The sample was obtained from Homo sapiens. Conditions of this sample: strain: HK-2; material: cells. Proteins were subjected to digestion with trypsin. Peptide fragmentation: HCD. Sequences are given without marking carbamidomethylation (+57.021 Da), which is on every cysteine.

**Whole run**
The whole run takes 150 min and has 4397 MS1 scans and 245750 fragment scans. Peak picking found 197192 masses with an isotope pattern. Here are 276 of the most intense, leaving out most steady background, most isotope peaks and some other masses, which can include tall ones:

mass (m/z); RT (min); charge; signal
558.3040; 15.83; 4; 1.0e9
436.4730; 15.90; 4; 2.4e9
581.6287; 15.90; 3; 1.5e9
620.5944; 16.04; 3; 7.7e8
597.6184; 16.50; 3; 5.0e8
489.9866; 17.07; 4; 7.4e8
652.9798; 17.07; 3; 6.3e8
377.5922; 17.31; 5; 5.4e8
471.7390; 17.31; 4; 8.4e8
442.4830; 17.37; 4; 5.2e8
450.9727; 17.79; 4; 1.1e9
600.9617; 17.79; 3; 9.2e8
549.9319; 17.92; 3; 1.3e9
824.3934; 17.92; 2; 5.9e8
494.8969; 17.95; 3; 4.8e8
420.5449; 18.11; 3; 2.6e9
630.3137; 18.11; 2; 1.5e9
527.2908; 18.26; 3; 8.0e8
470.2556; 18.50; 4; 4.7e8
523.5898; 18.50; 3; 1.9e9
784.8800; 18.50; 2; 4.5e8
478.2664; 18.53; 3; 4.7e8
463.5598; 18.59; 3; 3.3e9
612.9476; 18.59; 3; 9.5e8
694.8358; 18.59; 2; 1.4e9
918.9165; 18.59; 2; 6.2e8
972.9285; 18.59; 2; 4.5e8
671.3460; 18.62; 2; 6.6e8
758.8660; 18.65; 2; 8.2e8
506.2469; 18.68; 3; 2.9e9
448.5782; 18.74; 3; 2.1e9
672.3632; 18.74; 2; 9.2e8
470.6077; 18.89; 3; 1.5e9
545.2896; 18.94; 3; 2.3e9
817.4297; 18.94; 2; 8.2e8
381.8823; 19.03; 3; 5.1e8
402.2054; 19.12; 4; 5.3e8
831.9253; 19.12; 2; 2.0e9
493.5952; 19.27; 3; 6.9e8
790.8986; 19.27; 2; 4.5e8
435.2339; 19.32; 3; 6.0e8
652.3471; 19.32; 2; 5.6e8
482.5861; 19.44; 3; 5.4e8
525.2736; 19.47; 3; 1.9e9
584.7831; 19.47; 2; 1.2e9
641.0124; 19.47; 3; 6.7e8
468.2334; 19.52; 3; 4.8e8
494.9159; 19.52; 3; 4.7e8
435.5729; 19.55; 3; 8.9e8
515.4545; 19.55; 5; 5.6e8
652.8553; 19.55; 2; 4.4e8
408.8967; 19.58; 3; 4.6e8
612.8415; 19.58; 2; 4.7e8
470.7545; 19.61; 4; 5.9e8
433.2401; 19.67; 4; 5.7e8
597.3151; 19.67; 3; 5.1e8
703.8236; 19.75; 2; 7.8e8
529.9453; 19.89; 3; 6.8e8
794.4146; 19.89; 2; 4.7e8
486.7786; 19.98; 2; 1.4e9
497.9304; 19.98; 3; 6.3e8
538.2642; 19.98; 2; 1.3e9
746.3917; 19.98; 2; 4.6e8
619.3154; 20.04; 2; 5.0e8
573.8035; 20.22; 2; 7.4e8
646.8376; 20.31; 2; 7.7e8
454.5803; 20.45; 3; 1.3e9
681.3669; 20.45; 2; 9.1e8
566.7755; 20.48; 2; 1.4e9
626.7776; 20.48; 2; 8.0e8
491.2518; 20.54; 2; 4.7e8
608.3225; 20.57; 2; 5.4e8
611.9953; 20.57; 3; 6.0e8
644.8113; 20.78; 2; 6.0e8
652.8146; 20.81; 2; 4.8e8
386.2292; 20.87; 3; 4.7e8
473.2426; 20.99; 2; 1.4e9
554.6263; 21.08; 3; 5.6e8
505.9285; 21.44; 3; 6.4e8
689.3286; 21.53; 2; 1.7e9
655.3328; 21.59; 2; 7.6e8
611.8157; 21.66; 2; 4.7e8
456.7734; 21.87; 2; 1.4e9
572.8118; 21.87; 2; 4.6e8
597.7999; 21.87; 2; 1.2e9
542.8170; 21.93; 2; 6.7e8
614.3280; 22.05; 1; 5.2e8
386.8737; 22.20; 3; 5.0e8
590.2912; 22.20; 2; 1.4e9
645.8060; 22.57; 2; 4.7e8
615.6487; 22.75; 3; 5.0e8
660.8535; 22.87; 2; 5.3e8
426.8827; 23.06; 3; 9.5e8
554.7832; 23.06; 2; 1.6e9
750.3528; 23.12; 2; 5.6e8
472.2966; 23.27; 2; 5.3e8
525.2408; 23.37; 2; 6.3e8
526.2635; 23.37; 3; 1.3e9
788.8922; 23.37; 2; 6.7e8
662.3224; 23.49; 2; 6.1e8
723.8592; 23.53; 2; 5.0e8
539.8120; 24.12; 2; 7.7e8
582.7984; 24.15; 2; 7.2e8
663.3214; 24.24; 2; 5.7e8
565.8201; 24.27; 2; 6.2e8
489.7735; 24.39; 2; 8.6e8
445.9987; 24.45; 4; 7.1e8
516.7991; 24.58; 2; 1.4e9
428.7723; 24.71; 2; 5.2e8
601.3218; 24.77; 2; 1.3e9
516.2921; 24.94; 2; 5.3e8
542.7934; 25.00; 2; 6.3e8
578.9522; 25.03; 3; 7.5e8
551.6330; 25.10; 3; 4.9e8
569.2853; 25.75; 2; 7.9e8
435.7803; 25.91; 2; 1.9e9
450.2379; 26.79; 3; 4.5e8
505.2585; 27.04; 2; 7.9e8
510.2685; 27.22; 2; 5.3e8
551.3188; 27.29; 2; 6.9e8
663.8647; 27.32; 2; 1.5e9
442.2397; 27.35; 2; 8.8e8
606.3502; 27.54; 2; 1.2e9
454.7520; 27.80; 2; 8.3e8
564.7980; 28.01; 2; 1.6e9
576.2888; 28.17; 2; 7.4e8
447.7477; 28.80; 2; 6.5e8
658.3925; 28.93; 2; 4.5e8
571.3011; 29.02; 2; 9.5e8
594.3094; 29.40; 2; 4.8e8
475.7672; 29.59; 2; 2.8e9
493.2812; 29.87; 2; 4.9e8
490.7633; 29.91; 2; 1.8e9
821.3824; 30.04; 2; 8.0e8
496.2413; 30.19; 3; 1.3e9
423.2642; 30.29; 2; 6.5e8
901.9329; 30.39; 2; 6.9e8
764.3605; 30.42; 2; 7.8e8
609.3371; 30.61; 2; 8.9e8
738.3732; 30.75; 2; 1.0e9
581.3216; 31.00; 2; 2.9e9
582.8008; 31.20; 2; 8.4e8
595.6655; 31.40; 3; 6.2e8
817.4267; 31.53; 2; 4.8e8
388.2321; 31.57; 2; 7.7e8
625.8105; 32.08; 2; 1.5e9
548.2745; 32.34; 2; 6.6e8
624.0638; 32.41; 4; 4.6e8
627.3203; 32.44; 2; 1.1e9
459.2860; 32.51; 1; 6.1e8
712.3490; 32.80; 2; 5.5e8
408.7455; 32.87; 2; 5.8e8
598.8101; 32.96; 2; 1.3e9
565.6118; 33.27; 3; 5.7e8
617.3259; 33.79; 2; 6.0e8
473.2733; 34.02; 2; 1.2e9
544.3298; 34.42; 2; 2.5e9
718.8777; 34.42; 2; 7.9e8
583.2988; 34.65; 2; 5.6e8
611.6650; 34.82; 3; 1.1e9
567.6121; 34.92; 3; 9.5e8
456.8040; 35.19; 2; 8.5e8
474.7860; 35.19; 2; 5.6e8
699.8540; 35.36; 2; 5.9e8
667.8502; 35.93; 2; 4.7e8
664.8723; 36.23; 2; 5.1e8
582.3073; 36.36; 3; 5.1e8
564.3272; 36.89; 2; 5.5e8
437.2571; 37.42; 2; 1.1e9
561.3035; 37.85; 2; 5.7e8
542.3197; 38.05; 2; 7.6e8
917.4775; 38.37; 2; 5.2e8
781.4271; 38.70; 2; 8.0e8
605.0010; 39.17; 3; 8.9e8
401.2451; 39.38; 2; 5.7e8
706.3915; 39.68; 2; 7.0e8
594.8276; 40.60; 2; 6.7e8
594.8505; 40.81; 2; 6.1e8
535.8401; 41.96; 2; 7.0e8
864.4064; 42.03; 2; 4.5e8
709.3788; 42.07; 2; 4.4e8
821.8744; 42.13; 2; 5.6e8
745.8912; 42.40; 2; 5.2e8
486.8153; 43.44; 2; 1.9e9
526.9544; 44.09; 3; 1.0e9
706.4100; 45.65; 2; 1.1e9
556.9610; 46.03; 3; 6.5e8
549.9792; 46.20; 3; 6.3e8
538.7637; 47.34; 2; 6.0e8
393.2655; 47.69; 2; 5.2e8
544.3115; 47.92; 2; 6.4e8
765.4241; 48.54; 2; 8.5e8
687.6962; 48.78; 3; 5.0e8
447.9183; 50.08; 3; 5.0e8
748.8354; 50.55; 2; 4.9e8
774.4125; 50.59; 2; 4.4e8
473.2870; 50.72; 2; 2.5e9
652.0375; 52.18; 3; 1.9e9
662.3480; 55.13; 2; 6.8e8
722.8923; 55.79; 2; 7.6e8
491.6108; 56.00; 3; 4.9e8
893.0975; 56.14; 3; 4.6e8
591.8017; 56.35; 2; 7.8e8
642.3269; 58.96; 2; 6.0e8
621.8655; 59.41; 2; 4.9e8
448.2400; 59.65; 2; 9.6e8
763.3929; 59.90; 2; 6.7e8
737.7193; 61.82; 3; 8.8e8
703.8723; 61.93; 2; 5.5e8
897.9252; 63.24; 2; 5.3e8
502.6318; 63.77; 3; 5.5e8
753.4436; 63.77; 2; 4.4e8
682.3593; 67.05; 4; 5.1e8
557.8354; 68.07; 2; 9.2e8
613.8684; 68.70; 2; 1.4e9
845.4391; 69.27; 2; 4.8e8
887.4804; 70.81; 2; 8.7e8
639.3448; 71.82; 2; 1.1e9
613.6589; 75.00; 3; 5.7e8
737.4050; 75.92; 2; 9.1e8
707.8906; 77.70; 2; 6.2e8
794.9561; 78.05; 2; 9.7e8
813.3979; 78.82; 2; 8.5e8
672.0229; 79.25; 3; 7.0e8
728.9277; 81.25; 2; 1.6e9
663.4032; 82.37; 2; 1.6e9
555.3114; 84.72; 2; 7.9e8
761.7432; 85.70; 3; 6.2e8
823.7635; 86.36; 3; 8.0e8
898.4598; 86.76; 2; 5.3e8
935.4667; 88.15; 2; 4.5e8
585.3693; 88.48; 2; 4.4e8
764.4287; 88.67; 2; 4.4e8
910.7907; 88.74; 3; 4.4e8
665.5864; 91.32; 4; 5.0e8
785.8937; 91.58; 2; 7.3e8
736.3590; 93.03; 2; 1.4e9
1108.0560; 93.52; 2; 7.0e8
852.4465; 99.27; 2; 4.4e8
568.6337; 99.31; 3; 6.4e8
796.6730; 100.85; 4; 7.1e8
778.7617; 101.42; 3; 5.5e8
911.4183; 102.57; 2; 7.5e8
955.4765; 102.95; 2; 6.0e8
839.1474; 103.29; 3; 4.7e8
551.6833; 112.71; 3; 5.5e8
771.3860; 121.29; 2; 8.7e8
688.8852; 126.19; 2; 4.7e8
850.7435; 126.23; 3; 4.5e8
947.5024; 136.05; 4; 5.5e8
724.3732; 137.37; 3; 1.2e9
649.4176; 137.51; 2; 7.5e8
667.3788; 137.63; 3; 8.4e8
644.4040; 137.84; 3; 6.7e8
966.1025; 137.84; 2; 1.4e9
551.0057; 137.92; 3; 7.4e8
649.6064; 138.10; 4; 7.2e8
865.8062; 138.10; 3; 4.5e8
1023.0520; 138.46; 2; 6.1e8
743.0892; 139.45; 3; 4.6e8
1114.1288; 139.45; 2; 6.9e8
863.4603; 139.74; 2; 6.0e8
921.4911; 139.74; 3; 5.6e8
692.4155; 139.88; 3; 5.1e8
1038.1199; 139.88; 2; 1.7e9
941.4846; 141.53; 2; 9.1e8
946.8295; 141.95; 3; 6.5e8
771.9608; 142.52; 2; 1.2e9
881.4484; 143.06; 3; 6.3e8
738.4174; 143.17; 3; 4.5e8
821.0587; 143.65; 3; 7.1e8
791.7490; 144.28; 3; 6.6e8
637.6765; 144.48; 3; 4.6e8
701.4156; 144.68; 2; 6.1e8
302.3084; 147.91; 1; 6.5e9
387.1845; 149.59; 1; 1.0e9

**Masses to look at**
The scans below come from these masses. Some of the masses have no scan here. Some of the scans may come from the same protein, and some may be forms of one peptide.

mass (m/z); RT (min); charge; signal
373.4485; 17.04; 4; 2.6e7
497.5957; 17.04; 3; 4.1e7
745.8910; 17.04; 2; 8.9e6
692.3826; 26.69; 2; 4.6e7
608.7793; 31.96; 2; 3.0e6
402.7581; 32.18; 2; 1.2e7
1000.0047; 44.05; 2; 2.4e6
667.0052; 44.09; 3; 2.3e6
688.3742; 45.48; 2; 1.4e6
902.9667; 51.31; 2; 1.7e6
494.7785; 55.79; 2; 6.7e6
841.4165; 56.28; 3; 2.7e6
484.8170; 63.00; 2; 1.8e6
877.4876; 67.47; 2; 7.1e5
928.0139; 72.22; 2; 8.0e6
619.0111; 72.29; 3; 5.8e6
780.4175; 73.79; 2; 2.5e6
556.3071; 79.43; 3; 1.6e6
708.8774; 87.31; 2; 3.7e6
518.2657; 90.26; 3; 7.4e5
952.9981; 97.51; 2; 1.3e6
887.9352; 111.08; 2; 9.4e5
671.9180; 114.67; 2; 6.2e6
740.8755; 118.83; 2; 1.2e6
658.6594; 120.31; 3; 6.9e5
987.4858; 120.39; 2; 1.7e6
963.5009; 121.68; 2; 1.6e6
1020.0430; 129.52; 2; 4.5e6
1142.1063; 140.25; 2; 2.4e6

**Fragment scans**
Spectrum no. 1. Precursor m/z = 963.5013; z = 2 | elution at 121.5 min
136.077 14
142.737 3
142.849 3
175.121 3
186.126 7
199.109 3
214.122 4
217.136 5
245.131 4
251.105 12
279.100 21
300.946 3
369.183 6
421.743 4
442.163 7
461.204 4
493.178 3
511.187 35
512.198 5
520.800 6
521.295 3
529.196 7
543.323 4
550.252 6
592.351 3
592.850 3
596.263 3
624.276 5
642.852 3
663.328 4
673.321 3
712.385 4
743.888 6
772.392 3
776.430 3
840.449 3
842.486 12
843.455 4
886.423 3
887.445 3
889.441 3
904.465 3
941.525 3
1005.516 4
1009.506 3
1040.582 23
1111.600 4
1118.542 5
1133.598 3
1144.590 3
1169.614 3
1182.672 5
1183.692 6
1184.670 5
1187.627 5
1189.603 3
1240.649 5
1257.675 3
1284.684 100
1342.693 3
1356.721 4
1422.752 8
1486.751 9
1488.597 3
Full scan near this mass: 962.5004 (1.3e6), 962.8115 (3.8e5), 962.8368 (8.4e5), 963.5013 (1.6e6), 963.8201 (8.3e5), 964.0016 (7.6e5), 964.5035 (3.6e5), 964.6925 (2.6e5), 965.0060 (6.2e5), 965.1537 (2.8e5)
Plausible peptides:
* DYYSIPFPTPTTPLTGR (99%)
Peaks accounted for: Y immonium at 136.077 | y1 at 175.121 | int PT at 199.109 | int PF-CO at 217.136 | int PF at 245.131 | a2 at 251.105 | b2 at 279.100 | y8(2+) at 421.743 | b3 at 442.163 | b4-H2O at 511.187 | y10(2+) at 520.800 | b4 at 529.196 | y5 at 543.323 | b5-H2O at 624.276 | y12(2+) at 642.852 | y8 at 842.486 | y10 at 1040.582 | y11-H2O at 1169.614 | y11 at 1187.627 | y12 at 1284.684

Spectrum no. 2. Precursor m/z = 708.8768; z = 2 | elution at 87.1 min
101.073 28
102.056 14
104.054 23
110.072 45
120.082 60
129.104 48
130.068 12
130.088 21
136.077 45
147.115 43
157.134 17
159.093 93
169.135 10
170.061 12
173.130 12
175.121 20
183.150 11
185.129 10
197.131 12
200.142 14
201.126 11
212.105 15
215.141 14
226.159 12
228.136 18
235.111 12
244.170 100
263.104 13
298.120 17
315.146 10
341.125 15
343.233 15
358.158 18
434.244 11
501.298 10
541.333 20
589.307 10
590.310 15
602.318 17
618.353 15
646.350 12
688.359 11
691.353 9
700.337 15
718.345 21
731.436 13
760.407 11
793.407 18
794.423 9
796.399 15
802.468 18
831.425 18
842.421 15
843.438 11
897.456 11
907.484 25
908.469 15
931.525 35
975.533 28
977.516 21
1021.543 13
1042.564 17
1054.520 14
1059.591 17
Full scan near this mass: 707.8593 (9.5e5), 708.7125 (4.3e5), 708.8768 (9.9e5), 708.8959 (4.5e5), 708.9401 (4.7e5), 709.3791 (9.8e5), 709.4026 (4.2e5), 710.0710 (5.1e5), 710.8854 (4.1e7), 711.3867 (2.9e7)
Plausible peptides:
* GNWQEALQFVPK (99%)
Peaks accounted for: E immonium at 102.056 | F immonium at 120.082 | y1-H2O at 129.104 | y1-NH3 at 130.088 | y1 at 147.115 | W immonium at 159.093 | y2 at 244.170 | b3-NH3 at 341.125 | y3 at 343.233 | b3 at 358.158 | y5 at 618.353 | y6 at 731.436 | y7 at 802.468 | y8 at 931.525 | y9-NH3 at 1042.564 | y9 at 1059.591

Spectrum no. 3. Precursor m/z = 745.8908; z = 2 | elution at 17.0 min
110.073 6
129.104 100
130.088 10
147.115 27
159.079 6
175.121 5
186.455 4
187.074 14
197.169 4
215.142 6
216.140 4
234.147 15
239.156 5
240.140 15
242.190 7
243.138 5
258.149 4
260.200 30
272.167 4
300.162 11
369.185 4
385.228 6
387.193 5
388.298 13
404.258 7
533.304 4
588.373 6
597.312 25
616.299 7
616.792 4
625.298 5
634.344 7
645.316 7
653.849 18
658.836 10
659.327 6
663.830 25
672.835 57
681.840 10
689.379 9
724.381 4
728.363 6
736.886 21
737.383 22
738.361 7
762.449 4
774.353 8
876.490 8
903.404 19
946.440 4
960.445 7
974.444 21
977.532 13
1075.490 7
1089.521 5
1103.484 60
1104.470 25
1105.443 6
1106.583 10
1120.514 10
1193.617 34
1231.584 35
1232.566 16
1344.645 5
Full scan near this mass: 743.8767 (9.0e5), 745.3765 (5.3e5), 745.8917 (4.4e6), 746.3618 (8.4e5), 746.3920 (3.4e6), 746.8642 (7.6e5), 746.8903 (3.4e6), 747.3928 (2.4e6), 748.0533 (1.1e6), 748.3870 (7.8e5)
Plausible peptides:
* VREMEEEAEKLK (99%)
Peaks accounted for: y1-H2O at 129.104 | y1-NH3 at 130.088 | y1 at 147.115 | b2-NH3 at 239.156 | y2-H2O at 242.190 | y2 at 260.200 | b3 at 385.228 | y3 at 388.298 | y5 at 588.373 | b10(2+) at 616.299 | b5 at 645.316 | b11-H2O(2+) at 663.830 | b11(2+) at 672.835 | precursor-H2O(2+) at 736.886 | precursor-NH3(2+) at 737.383 | b6 at 774.353 | b7 at 903.404 | a8 at 946.440 | b8 at 974.444 | a9 at 1075.490 | y9-NH3 at 1089.521 | b9 at 1103.484 | b10 at 1231.584 | b11 at 1344.645

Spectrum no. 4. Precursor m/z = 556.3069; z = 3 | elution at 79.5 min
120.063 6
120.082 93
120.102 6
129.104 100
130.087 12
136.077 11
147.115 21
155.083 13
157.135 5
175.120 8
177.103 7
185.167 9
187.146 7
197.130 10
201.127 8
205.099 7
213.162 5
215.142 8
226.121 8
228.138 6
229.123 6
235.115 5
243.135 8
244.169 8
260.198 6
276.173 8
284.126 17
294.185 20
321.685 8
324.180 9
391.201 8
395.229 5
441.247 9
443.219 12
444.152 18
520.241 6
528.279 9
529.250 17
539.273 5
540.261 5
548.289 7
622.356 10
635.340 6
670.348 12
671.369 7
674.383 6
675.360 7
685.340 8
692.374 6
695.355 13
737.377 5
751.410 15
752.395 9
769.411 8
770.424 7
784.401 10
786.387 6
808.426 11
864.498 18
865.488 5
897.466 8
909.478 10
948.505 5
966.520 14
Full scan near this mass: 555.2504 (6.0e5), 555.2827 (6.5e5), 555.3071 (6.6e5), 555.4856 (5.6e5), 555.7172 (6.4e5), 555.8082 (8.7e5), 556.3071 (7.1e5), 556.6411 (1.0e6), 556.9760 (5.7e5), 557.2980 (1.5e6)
Plausible peptides:
* DKLNGFQLENFTLK (90%)
Peaks accounted for: F immonium at 120.082 | y1-H2O at 129.104 | y1-NH3 at 130.087 | y1 at 147.115 | b2-H2O at 226.121 | y2 at 260.198 | b5 at 528.279 | y5 at 622.356 | b6 at 675.360 | b12-H2O(2+) at 695.355 | y6 at 751.410 | b13-NH3(2+) at 752.395 | b7-NH3 at 786.387 | y7 at 864.498

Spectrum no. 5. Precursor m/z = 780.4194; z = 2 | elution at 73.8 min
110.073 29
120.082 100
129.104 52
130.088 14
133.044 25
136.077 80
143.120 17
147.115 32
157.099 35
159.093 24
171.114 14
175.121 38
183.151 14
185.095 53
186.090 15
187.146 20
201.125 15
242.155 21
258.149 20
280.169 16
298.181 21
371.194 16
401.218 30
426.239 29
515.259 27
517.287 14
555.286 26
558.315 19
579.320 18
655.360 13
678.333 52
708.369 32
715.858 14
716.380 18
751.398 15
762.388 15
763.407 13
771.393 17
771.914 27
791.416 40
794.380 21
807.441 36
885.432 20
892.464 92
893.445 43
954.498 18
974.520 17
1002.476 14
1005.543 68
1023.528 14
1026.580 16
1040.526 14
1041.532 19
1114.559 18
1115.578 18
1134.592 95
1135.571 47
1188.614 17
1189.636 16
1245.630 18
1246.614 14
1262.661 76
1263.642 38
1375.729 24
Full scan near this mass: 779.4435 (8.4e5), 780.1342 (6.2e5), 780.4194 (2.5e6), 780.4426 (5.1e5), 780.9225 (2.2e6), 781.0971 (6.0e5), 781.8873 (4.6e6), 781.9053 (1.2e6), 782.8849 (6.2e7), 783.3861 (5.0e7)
Plausible peptides:
* SPLQELTLYNPER (99%)
Peaks accounted for: Y immonium at 136.077 | a2 at 157.099 | y1 at 175.121 | b2 at 185.095 | int LQ at 242.155 | b3-H2O at 280.169 | b3 at 298.181 | int LQE at 371.194 | y3 at 401.218 | b4 at 426.239 | y4 at 515.259 | b5 at 555.286 | y5 at 678.333 | b7-H2O at 751.398 | precursor-NH3(2+) at 771.914 | y6 at 791.416 | y7 at 892.464 | y8 at 1005.543 | y9 at 1134.592 | y10-NH3 at 1245.630 | y10 at 1262.661 | y11 at 1375.729

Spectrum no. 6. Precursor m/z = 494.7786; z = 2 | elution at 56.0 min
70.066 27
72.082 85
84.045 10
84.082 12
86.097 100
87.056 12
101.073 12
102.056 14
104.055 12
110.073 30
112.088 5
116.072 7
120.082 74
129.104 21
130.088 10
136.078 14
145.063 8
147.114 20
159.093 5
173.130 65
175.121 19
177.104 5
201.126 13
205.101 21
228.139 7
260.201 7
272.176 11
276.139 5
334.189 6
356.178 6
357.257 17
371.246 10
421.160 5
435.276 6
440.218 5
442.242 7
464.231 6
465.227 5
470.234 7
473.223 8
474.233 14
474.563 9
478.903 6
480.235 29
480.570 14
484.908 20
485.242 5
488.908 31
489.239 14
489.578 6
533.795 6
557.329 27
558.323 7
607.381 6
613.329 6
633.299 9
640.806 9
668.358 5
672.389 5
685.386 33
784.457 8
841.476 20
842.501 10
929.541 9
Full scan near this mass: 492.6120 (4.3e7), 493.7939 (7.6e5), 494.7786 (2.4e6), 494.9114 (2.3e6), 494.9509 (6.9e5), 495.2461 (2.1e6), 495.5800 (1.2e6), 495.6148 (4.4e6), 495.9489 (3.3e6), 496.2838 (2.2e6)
Plausible peptides:
* FGVQWVRP (99%)
Peaks accounted for: P immonium at 70.066 | V immonium at 72.082 | Q-NH3 immonium at 84.045 | Q immonium at 101.073 | R-NH3 immonium at 112.088 | y1 at 116.072 | F immonium at 120.082 | W immonium at 159.093 | a2 at 177.104 | b2 at 205.101 | y2 at 272.176 | y3 at 371.246 | y4 at 557.329 | y5-NH3 at 668.358 | y5 at 685.386 | y6 at 784.457 | y7 at 841.476

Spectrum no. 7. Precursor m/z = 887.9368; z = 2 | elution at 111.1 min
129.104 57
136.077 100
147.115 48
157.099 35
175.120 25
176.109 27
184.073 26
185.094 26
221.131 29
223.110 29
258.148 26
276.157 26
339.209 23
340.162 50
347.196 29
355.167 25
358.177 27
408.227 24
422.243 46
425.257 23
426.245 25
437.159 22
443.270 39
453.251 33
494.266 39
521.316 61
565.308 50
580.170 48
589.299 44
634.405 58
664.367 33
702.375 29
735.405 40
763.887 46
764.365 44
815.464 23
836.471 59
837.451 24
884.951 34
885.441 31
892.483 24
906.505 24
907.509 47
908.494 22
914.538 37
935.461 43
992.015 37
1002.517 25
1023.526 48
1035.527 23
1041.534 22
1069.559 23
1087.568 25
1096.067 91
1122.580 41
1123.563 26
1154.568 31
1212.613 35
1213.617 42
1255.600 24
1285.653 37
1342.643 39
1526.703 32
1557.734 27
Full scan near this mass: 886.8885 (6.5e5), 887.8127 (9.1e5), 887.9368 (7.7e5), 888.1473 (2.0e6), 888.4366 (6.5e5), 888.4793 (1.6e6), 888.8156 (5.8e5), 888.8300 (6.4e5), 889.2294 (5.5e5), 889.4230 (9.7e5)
Plausible peptides:
* FTPSSTMMEVFLQEK (99%)
Peaks accounted for: y1-H2O at 129.104 | y1 at 147.115 | a2 at 221.131 | y2-H2O at 258.148 | y2 at 276.157 | y5 at 664.367 | y7 at 892.483 | y8 at 1023.526 | y9 at 1154.568 | y10 at 1255.600 | y11 at 1342.643

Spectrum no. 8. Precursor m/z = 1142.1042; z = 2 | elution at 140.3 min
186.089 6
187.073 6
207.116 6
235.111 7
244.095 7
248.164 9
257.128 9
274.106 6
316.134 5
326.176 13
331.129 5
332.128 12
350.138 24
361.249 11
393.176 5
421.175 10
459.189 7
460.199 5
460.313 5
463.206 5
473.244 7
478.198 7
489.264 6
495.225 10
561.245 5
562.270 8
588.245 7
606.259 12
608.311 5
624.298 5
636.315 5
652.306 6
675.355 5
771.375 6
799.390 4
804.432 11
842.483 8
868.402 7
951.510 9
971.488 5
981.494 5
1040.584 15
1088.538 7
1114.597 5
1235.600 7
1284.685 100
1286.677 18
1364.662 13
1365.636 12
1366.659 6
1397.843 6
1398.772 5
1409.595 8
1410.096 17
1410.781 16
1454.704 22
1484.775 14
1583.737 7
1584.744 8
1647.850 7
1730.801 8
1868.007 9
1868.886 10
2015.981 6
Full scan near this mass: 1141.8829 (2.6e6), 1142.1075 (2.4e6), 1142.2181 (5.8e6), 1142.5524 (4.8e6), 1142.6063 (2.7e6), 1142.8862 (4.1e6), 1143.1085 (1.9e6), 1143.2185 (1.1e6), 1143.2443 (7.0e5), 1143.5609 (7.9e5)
Relative to scan 1, this peptide measures about 357.21 Da heavier. The peaks in common include that scan's y8, y10 and y12. Moved by the same mass: that scan's b2 to 636.315 (b5 here).
Plausible peptides:
* FPLDYYSIPFPTPTTPLTGR (90%)
Peaks accounted for: int PLD at 326.176 | b4 at 473.244 | a5 at 608.311 | b5 at 636.315 | int PLDYY at 652.306 | a6 at 771.375 | b6 at 799.390 | y8 at 842.483 | b7-H2O at 868.402 | b8-H2O at 981.494 | y10 at 1040.584 | y12 at 1284.685 | y15 at 1647.850
Probably co-isolated: FSDAGQPMSFVLEFHFEPNEYFTNEVLTK, charge 3, m/z 1141.88; its peaks: b2 at 235.111 | y2 at 248.164 | b3 at 350.138 | y3 at 361.249 | b4 at 421.175 | b5 at 478.198 | b6 at 606.259 | y9 at 1114.597

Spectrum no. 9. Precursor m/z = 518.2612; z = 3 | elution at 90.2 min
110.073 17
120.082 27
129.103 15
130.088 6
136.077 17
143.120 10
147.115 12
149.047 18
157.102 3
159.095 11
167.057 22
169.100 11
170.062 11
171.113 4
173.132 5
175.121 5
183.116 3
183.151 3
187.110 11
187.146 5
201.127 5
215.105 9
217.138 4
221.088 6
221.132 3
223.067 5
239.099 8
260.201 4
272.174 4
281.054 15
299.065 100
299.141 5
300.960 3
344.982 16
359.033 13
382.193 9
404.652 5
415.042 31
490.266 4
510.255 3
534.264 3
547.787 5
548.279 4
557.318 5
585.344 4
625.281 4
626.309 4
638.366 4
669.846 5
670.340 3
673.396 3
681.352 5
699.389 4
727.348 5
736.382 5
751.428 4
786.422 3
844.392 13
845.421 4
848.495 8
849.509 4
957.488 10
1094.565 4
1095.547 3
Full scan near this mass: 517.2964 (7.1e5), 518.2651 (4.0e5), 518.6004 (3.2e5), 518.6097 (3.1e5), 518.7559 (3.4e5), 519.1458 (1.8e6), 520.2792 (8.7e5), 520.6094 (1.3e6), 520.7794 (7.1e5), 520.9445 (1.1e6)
Plausible peptides:
* VDPFHIYFCNLK (90%)
Peaks accounted for: H immonium at 110.073 | F immonium at 120.082 | y1-H2O at 129.103 | y1-NH3 at 130.088 | Y immonium at 136.077 | y1 at 147.115 | a2 at 187.110 | b2 at 215.105 | y2 at 260.201 | int PFH at 382.193 | b8(2+) at 510.255 | y4 at 534.264 | y8(2+) at 547.787 | y10(2+) at 669.846 | y5 at 681.352 | y11(2+) at 727.348 | y6 at 844.392 | y7 at 957.488 | y8 at 1094.565

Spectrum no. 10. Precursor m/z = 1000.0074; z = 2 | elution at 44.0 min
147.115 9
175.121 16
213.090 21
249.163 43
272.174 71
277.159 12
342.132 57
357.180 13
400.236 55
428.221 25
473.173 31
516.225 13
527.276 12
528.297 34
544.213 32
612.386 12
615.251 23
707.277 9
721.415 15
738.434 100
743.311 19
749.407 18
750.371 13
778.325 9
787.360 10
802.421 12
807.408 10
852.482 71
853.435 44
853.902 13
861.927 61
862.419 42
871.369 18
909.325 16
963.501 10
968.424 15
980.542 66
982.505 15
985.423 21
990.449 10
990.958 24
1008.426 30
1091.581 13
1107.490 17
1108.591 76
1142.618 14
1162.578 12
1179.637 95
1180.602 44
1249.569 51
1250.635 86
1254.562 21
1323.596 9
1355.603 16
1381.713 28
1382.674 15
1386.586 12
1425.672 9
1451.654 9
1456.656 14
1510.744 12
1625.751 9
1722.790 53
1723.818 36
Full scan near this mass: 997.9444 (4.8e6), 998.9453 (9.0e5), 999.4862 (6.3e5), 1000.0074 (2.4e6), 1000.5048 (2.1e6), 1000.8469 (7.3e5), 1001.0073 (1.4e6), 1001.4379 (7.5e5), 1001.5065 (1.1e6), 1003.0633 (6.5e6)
Plausible peptides:
* YIPDEMAAQQNPLQQPR (99%)
Peaks accounted for: y1 at 175.121 | int PD at 213.090 | a2 at 249.163 | y2 at 272.174 | b2 at 277.159 | int PDE at 342.132 | y3 at 400.236 | int PDEM at 473.173 | y4 at 528.297 | int PDEMA at 544.213 | int PDEMAA at 615.251 | y6-NH3 at 721.415 | y6 at 738.434 | y7 at 852.482 | y15(2+) at 861.927 | y8-NH3 at 963.501 | y8 at 980.542 | y9-NH3 at 1091.581 | y9 at 1108.591 | y10-NH3 at 1162.578 | y10 at 1179.637 | y12 at 1381.713 | y13 at 1510.744 | y14 at 1625.751

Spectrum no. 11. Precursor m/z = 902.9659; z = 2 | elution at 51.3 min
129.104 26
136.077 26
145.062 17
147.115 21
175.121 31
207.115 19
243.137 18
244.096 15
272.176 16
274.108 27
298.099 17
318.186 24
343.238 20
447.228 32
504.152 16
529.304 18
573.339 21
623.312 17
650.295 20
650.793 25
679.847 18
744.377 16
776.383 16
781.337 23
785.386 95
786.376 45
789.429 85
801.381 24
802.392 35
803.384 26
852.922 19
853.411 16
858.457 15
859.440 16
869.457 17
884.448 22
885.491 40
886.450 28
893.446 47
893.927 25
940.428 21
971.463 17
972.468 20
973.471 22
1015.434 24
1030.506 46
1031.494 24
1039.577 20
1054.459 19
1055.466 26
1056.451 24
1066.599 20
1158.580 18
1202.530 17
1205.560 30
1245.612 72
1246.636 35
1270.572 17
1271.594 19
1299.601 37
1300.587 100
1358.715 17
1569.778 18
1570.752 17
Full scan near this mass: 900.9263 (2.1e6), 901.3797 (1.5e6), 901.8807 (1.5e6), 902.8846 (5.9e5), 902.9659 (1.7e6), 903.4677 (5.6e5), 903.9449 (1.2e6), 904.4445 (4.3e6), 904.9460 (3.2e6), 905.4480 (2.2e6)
Plausible peptides:
* GFLEISQHSQEFINR (99%)
Peaks accounted for: y1 at 175.121 | b3 at 318.186 | b4 at 447.228 | y10(2+) at 623.312 | y11(2+) at 679.847 | y12(2+) at 744.377 | y7 at 893.446 | y8 at 1030.506 | y9 at 1158.580 | y10 at 1245.612 | y11 at 1358.715

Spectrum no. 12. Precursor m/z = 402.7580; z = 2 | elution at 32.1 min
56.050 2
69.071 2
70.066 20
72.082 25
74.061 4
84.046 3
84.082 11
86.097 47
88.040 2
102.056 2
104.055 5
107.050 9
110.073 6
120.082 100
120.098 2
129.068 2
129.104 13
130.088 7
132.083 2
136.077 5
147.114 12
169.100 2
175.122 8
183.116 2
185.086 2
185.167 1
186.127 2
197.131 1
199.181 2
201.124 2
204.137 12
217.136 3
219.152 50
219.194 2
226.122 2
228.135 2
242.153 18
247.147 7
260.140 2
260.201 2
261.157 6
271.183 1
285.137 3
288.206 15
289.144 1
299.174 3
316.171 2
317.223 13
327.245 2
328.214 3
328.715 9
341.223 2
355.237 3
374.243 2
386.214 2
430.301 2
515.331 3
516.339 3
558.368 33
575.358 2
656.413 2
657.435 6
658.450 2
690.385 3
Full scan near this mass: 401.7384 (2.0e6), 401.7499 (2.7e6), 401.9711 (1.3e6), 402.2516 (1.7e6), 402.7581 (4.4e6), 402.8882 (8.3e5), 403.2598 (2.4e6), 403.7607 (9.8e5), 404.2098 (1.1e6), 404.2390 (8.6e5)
Plausible peptides:
* FVGAIIGK (99%)
Peaks accounted for: V immonium at 72.082 | K-NH3 immonium at 84.082 | L/I immonium at 86.097 | F immonium at 120.082 | int GA at 129.068 | y1-H2O at 129.104 | y1-NH3 at 130.088 | y1 at 147.114 | y2-H2O at 186.127 | y2 at 204.137 | a2 at 219.152 | int VGA at 228.135 | int GAI at 242.153 | b2 at 247.147 | y3 at 317.223 | int VGAI at 341.223 | int GAII at 355.237 | y6 at 558.368 | y7 at 657.435

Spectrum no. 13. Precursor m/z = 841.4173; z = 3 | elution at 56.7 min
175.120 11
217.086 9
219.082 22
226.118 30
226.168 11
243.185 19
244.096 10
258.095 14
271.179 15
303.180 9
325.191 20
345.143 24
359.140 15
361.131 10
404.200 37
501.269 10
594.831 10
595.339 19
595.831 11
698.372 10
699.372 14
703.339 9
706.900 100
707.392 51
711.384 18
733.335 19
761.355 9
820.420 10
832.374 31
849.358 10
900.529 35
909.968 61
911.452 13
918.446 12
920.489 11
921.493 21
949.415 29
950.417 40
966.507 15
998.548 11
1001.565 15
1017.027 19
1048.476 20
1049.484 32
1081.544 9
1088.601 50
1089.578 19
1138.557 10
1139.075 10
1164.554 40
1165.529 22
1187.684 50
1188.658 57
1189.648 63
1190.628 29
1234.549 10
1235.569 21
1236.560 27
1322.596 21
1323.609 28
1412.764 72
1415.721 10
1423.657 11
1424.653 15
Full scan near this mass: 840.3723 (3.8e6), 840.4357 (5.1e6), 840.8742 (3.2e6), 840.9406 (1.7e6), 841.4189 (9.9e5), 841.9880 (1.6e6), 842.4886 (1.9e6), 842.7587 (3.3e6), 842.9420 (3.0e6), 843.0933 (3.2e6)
Plausible peptides:
* DMNETLPGERPDTIHLEGLPCK (90%)
Peaks accounted for: a2 at 219.082 | y3 at 404.200 | y6 at 703.339 | y16(2+) at 909.968 | y17(2+) at 966.507 | y18(2+) at 1017.027 | y19(2+) at 1081.544 | y20(2+) at 1138.557

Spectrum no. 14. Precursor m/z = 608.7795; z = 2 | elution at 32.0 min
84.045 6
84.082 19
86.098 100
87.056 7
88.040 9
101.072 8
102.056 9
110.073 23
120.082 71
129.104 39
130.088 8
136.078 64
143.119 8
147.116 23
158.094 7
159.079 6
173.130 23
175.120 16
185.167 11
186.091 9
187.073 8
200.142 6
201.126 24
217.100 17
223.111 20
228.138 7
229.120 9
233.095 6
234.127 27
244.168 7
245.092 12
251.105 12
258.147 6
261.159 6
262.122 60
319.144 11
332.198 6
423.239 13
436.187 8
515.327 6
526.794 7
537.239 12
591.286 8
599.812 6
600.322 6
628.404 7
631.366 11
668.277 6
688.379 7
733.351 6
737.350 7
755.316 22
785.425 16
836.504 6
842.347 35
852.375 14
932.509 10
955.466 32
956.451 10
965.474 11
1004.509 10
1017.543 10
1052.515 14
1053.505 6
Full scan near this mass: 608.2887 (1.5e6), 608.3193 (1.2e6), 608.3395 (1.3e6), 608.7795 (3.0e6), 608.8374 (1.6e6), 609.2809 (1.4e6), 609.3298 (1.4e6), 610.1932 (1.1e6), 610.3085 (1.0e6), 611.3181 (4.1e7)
Plausible peptides:
* FNLSSMTCEK (99%)
Peaks accounted for: E-H2O immonium at 84.045 | K-NH3 immonium at 84.082 | L/I immonium at 86.098 | N immonium at 87.056 | E immonium at 102.056 | F immonium at 120.082 | y1-H2O at 129.104 | y1-NH3 at 130.088 | y1 at 147.116 | a2 at 234.127 | b2-NH3 at 245.092 | y2-H2O at 258.147 | b2 at 262.122 | y3 at 436.187 | y4 at 537.239 | y5 at 668.277 | y6 at 755.316 | y7 at 842.347

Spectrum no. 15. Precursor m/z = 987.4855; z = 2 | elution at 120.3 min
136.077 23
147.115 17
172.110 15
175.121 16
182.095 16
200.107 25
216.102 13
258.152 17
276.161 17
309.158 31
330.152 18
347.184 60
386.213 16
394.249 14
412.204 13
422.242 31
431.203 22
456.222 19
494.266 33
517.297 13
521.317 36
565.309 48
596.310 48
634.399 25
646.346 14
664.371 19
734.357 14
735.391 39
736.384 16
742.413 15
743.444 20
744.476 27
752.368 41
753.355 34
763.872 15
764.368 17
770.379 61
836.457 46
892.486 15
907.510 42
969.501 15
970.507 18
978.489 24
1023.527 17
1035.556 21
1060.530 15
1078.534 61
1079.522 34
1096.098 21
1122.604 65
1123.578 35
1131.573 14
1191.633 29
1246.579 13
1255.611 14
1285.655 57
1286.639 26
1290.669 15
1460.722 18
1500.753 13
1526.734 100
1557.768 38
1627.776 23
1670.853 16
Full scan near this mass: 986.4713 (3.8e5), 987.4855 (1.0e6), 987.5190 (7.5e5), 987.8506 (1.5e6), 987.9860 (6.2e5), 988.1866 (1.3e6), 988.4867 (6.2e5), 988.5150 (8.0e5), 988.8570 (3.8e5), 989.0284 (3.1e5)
Compared with scan 7, the neutral mass is about 199.10 Da heavier. The peaks in common include scan 7's y1, y2, y5, y7, y8 and y10.
Plausible peptides:
* QAFTPSSTMMEVFLQEK (99%)
Peaks accounted for: y1 at 147.115 | a2 at 172.110 | b2-H2O at 182.095 | b2 at 200.107 | y2-H2O at 258.152 | y2 at 276.161 | b3-NH3 at 330.152 | y3-H2O at 386.213 | b4-NH3 at 431.203 | y4 at 517.297 | y5-H2O at 646.346 | y5 at 664.371 | y13(2+) at 763.872 | y13(2+) isotope at 764.368 | y7 at 892.486 | precursor-H2O(2+) at 978.489 | y8 at 1023.527 | y10 at 1255.611 | y13 at 1526.734 | y14 at 1627.776

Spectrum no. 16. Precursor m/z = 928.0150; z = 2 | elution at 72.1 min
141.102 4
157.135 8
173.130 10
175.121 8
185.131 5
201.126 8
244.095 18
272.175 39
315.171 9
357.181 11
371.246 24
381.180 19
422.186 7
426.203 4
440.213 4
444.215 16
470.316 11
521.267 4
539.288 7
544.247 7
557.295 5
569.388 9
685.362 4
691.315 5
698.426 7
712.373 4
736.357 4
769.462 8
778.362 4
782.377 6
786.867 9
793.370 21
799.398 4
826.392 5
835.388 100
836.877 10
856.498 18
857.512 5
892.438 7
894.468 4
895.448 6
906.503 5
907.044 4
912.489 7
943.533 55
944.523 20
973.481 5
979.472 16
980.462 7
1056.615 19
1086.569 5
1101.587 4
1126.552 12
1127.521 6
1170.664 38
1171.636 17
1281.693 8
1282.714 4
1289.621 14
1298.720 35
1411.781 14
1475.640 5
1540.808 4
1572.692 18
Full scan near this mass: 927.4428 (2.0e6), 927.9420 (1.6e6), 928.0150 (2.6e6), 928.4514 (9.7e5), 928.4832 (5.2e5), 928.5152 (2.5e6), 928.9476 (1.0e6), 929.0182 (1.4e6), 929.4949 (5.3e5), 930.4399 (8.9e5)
Plausible peptides:
* TVNELQNLSSAEVVVPR (99%)
Peaks accounted for: a2 at 173.130 | y1 at 175.121 | b2 at 201.126 | int NE at 244.095 | y2 at 272.175 | b3 at 315.171 | int NEL at 357.181 | y3 at 371.246 | b4-H2O at 426.203 | b4 at 444.215 | y4 at 470.316 | b5-H2O at 539.288 | b5 at 557.295 | y5 at 569.388 | b6 at 685.362 | y6 at 698.426 | y7 at 769.462 | b7-NH3 at 782.377 | b7 at 799.398 | y8 at 856.498 | b8-H2O at 894.468 | b8 at 912.489 | y9 at 943.533 | y10 at 1056.615 | b10 at 1086.569 | y11 at 1170.664 | y12-NH3 at 1281.693 | y12 at 1298.720

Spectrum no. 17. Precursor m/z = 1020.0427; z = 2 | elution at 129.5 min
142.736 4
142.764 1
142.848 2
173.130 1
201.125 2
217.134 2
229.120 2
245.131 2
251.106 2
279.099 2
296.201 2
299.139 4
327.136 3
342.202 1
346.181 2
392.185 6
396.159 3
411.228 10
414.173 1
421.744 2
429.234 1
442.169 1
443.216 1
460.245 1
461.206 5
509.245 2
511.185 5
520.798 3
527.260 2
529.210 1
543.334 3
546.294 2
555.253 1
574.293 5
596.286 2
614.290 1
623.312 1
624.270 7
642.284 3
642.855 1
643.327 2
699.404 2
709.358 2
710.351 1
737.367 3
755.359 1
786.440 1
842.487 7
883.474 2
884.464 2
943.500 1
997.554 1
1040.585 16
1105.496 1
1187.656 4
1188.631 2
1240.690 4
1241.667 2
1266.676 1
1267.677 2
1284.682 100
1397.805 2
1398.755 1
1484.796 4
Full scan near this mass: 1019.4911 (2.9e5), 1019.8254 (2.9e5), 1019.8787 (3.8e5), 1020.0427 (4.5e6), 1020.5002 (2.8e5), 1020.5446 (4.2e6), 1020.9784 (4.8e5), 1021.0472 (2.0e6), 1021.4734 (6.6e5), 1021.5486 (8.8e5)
Against scan 1, the neutral mass is about 113.08 Da heavier. Recurring here: that scan's y5, y8, y10, y10(2+), y12 and y12(2+). Shifted by that mass: that scan's b2 to 392.185 (b3 here), b3 to 555.253 (b4 here), b4 to 642.284 (b5 here).
Plausible peptides:
* LDYYSIPFPTPTTPLTGR (99%)
Peaks accounted for: a2 at 201.125 | int PF-CO at 217.134 | b2 at 229.120 | int PF at 245.131 | int YS at 251.106 | int DY at 279.099 | int YY at 327.136 | int FPT at 346.181 | b3 at 392.185 | int YYS-H2O at 396.159 | int YYS at 414.173 | int DYY at 442.169 | y10(2+) at 520.798 | a4 at 527.260 | y5 at 543.334 | b4 at 555.253 | a5 at 614.290 | b5-H2O at 624.270 | b5 at 642.284 | y12(2+) at 642.855 | y13(2+) at 699.404 | b6-H2O at 737.367 | b6 at 755.359 | y8 at 842.487 | y10 at 1040.585 | y11 at 1187.656 | y12-H2O at 1266.676 | y12-NH3 at 1267.677 | y12 at 1284.682 | y13 at 1397.805 | y14 at 1484.796

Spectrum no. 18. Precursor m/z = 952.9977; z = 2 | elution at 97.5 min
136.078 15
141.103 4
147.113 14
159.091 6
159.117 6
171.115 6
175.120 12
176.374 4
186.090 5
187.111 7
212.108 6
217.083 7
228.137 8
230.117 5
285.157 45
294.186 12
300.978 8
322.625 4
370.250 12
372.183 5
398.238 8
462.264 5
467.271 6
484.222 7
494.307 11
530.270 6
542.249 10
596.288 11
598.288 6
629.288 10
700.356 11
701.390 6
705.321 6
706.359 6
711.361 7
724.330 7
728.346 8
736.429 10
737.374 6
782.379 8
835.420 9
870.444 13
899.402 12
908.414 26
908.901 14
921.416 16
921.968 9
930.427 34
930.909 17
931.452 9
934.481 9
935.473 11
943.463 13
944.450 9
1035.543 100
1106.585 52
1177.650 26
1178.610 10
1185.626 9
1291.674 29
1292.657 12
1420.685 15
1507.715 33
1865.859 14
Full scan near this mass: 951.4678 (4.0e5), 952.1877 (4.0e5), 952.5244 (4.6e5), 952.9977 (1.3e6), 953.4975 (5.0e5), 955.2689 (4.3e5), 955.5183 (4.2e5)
Plausible peptides:
* IGNLSENAAPSDLESIFK (99%)
Peaks accounted for: y1 at 147.113 | b2 at 171.115 | int NA at 186.090 | int SE at 217.083 | int NL at 228.137 | b3 at 285.157 | y2 at 294.186 | a4 at 370.250 | b4 at 398.238 | b5-H2O at 467.271 | y4 at 494.307 | int PSDLE at 542.249 | b7 at 728.346 | y6 at 736.429 | b8-NH3 at 782.379 | b9 at 870.444 | y9 at 1035.543 | y10 at 1106.585 | y12 at 1291.674 | y13 at 1420.685 | y14 at 1507.715

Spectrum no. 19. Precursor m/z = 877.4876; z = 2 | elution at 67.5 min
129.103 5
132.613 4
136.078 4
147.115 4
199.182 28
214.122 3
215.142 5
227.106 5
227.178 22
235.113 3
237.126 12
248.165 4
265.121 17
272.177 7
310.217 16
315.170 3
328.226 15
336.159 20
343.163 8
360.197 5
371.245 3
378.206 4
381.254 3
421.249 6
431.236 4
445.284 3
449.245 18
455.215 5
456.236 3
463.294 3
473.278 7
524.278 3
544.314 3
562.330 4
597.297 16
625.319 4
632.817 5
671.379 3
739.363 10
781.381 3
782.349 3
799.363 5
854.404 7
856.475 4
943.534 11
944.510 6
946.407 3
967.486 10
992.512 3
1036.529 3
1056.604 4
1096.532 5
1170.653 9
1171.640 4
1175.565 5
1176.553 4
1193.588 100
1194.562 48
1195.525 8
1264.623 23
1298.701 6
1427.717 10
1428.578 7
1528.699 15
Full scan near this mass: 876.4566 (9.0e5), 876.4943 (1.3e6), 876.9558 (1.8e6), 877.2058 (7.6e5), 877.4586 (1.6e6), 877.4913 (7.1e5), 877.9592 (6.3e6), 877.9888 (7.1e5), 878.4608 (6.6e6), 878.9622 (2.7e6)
Compared with scan 16, this peptide measures about 101.05 Da lighter. Recurring here: that scan's y2, y3, y9, y10, y11 and y12. Moved by the same mass: that scan's b3 to 214.122 (b2 here), b4 to 343.163 (b3 here).
Plausible peptides:
* VNELQNLSSAEVVVPR (85%)
Peaks accounted for: b2 at 214.122 | y2 at 272.177 | a3 at 315.170 | b3 at 343.163 | y3 at 371.245 | y8 at 856.475 | y9 at 943.534 | b9-H2O at 967.486 | y10 at 1056.604 | y11 at 1170.653 | y12 at 1298.701

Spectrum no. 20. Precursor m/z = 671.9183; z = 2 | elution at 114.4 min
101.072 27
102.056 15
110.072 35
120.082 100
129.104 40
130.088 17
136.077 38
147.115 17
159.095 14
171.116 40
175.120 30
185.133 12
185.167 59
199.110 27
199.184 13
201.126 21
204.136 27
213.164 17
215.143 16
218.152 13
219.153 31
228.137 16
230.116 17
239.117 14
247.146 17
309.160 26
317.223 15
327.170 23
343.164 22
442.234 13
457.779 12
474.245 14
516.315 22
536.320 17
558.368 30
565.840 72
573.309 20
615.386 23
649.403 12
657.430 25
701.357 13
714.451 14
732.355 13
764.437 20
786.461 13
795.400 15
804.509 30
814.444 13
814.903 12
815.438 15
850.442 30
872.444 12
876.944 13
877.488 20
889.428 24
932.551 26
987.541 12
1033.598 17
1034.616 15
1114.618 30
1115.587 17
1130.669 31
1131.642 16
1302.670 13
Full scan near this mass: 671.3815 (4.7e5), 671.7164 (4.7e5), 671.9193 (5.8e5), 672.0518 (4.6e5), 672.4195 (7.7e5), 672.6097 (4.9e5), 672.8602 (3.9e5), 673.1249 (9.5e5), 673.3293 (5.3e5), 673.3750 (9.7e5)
Against scan 12, this peptide measures about 538.32 Da heavier. Shared peaks include scan 12's y1, y2, y3, y6 and y7.
Plausible peptides:
* LVPTQFVGAIIGK (99%)
Peaks accounted for: Q immonium at 101.072 | F immonium at 120.082 | y1-H2O at 129.104 | y1-NH3 at 130.088 | y1 at 147.115 | a2 at 185.167 | y2 at 204.136 | b2 at 213.164 | int VGA at 228.137 | int PTQ-H2O at 309.160 | y3 at 317.223 | int PTQ at 327.170 | y6 at 558.368 | y11(2+) at 565.840 | int PTQFV at 573.309 | y7 at 657.430 | y8 at 804.509 | y11 at 1130.669

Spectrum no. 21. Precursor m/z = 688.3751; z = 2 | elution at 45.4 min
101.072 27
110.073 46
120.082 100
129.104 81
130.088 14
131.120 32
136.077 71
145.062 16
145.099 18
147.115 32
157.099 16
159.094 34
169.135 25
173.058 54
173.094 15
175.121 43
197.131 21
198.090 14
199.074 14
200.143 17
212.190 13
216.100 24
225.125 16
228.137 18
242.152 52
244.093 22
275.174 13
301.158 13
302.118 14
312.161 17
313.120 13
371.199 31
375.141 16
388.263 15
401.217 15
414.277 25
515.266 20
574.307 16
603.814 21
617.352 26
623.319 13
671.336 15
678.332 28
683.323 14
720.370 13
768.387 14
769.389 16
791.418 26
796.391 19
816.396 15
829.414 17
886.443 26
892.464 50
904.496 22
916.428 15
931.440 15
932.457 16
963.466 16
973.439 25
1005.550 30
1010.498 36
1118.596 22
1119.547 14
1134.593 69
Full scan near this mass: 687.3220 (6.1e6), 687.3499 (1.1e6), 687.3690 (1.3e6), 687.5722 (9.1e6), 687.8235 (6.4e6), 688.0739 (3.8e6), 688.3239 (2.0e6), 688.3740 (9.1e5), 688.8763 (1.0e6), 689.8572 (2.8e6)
Against scan 5, the neutral mass is about 184.09 Da lighter. Shared peaks include that scan's y1, y3, y4, y5, y6, y7, y8 and y9. Moved by the same mass: scan 5's b4 to 242.152 (b2 here), b5 to 371.199 (b3 here).
Plausible peptides:
* LQELTLYNPER (99%)
Peaks accounted for: Q immonium at 101.072 | Y immonium at 136.077 | y1 at 175.121 | b2-NH3 at 225.125 | b2 at 242.152 | b3 at 371.199 | y3 at 401.217 | y4 at 515.266 | y10-NH3(2+) at 623.319 | y5 at 678.332 | y6 at 791.418 | y7 at 892.464 | y8 at 1005.550 | y9 at 1134.593

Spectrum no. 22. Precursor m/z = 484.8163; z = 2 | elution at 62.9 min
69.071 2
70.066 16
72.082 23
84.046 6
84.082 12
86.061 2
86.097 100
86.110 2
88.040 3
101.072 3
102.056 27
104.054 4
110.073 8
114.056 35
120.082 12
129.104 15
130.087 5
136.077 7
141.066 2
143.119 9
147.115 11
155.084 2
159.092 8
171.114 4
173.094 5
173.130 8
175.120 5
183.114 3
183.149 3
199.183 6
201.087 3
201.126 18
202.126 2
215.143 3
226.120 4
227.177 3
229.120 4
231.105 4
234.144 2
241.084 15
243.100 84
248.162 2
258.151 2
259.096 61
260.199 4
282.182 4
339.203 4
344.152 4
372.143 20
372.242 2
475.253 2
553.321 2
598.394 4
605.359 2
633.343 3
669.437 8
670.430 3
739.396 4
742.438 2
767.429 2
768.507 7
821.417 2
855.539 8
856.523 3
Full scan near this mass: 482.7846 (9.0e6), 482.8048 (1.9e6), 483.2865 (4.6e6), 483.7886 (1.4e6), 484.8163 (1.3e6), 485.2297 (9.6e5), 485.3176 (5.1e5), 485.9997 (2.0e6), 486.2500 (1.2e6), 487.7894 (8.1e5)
Plausible peptides:
* ISVALPQLK (90%)
Peaks accounted for: P immonium at 70.066 | V immonium at 72.082 | Q-NH3 immonium at 84.046 | K-NH3 immonium at 84.082 | L/I immonium at 86.097 | Q immonium at 101.072 | y1-H2O at 129.104 | y1-NH3 at 130.087 | y1 at 147.115 | a2 at 173.130 | b2-H2O at 183.114 | b2 at 201.126 | y2 at 260.199 | b3-H2O at 282.182 | y5 at 598.394 | y6 at 669.437 | y7 at 768.507 | y8 at 855.539

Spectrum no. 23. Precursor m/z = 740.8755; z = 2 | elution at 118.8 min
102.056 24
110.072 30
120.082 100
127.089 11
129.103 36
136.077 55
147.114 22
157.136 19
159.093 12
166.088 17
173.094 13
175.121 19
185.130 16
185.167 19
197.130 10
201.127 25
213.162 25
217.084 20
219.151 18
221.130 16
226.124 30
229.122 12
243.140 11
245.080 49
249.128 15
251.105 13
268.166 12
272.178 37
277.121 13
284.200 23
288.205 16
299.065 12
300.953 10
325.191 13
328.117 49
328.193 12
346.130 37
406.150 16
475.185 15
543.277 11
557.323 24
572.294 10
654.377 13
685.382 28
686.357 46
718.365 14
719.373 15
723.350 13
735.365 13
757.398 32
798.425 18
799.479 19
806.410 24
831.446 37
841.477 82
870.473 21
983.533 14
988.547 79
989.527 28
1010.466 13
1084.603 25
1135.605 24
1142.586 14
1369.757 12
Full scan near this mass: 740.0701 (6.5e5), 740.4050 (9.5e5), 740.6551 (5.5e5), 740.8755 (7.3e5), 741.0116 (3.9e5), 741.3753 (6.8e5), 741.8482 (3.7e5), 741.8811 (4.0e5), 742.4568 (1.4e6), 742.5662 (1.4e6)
Compared with scan 6, the neutral mass is about 492.19 Da heavier. Shared peaks include that scan's y2, y4, y5 and y7.
Plausible peptides:
* DETFFGVQWVRP (99%)
Peaks accounted for: E immonium at 102.056 | F immonium at 120.082 | W immonium at 159.093 | a2 at 217.084 | b2 at 245.080 | y2 at 272.178 | b3-H2O at 328.117 | b3 at 346.130 | b4-H2O at 475.185 | y4 at 557.323 | y5 at 685.382 | y7 at 841.477 | y8 at 988.547 | y9 at 1135.605

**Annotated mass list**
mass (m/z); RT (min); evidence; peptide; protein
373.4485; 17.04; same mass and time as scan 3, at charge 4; VREMEEEAEKLK; PABPN1 (or a close relative)
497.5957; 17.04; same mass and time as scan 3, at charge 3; VREMEEEAEKLK; PABPN1 (or a close relative)
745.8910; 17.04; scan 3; VREMEEEAEKLK; PABPN1 (or a close relative)
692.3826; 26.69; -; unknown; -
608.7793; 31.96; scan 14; FNLSSMTCEK; TFPI2
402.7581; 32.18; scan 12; FVGAIIGK; IGF2BP3 (or a close relative)
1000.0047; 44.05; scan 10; YIPDEMAAQQNPLQQPR; IGF2BP3
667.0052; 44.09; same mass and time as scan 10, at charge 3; YIPDEMAAQQNPLQQPR; IGF2BP3
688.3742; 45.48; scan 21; LQELTLYNPER; IGF2BP3
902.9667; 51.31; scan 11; GFLEISQHSQEFINR; TRMT10C
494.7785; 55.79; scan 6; FGVQWVRP; CD70
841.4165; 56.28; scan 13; DMNETLPGERPDTIHLEGLPCK; AKAP17A
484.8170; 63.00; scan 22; ISVALPQLK; AKAP17A
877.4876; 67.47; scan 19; VNELQNLSSAEVVVPR; IGF2BP3
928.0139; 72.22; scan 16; TVNELQNLSSAEVVVPR; IGF2BP3
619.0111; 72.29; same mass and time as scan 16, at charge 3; TVNELQNLSSAEVVVPR; IGF2BP3
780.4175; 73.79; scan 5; SPLQELTLYNPER; IGF2BP3
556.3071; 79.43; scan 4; DKLNGFQLENFTLK; IGF2BP3
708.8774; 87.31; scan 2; GNWQEALQFVPK; TRMT10C
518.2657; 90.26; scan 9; VDPFHIYFCNLK; TRMT10C
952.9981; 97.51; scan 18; IGNLSENAAPSDLESIFK; IGF2BP3
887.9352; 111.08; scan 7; FTPSSTMMEVFLQEK; UBAP2L
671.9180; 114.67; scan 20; LVPTQFVGAIIGK; IGF2BP3 (or a close relative)
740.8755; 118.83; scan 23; DETFFGVQWVRP; CD70
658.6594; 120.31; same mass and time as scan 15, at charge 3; QAFTPSSTMMEVFLQEK; UBAP2L
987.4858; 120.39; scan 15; QAFTPSSTMMEVFLQEK; UBAP2L
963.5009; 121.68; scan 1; DYYSIPFPTPTTPLTGR; UBAP2L
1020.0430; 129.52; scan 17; LDYYSIPFPTPTTPLTGR; UBAP2L
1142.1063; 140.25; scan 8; FPLDYYSIPFPTPTTPLTGR; UBAP2L

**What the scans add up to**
- Scans 1, 7, 8, 15 and 17: 5 peptides of Ubiquitin-associated protein 2-like (UBAP2L, Q14157). These scans cover residues 422-438 and 830-849 of its 1087 residues.
- Scans 2, 9 and 11: 3 peptides of tRNA methyltransferase 10 homolog C (TRMT10C, Q7L0Y3). These scans cover residues 238-249, 367-378 and 383-397 of its 403 residues.
- Scans 4, 5, 10, 12, 16, 18, 19, 20 and 21: 9 peptides of Insulin-like growth factor 2 mRNA-binding protein 3 (IGF2BP3, O00425). These scans cover residues 6-23, 137-150, 153-169, 201-213, 313-325 and 509-525 of its 579 residues. 2 of the peptides could also come from a close relative.
- Scans 6 and 23: 2 peptides of CD70 antigen (CD70, P32970). These scans cover residues 182-193 of its 193 residues.
- Scans 13 and 22: 2 peptides of A-kinase anchor protein 17A (AKAP17A, Q02040). These scans cover residues 32-40 and 136-157 of its 695 residues.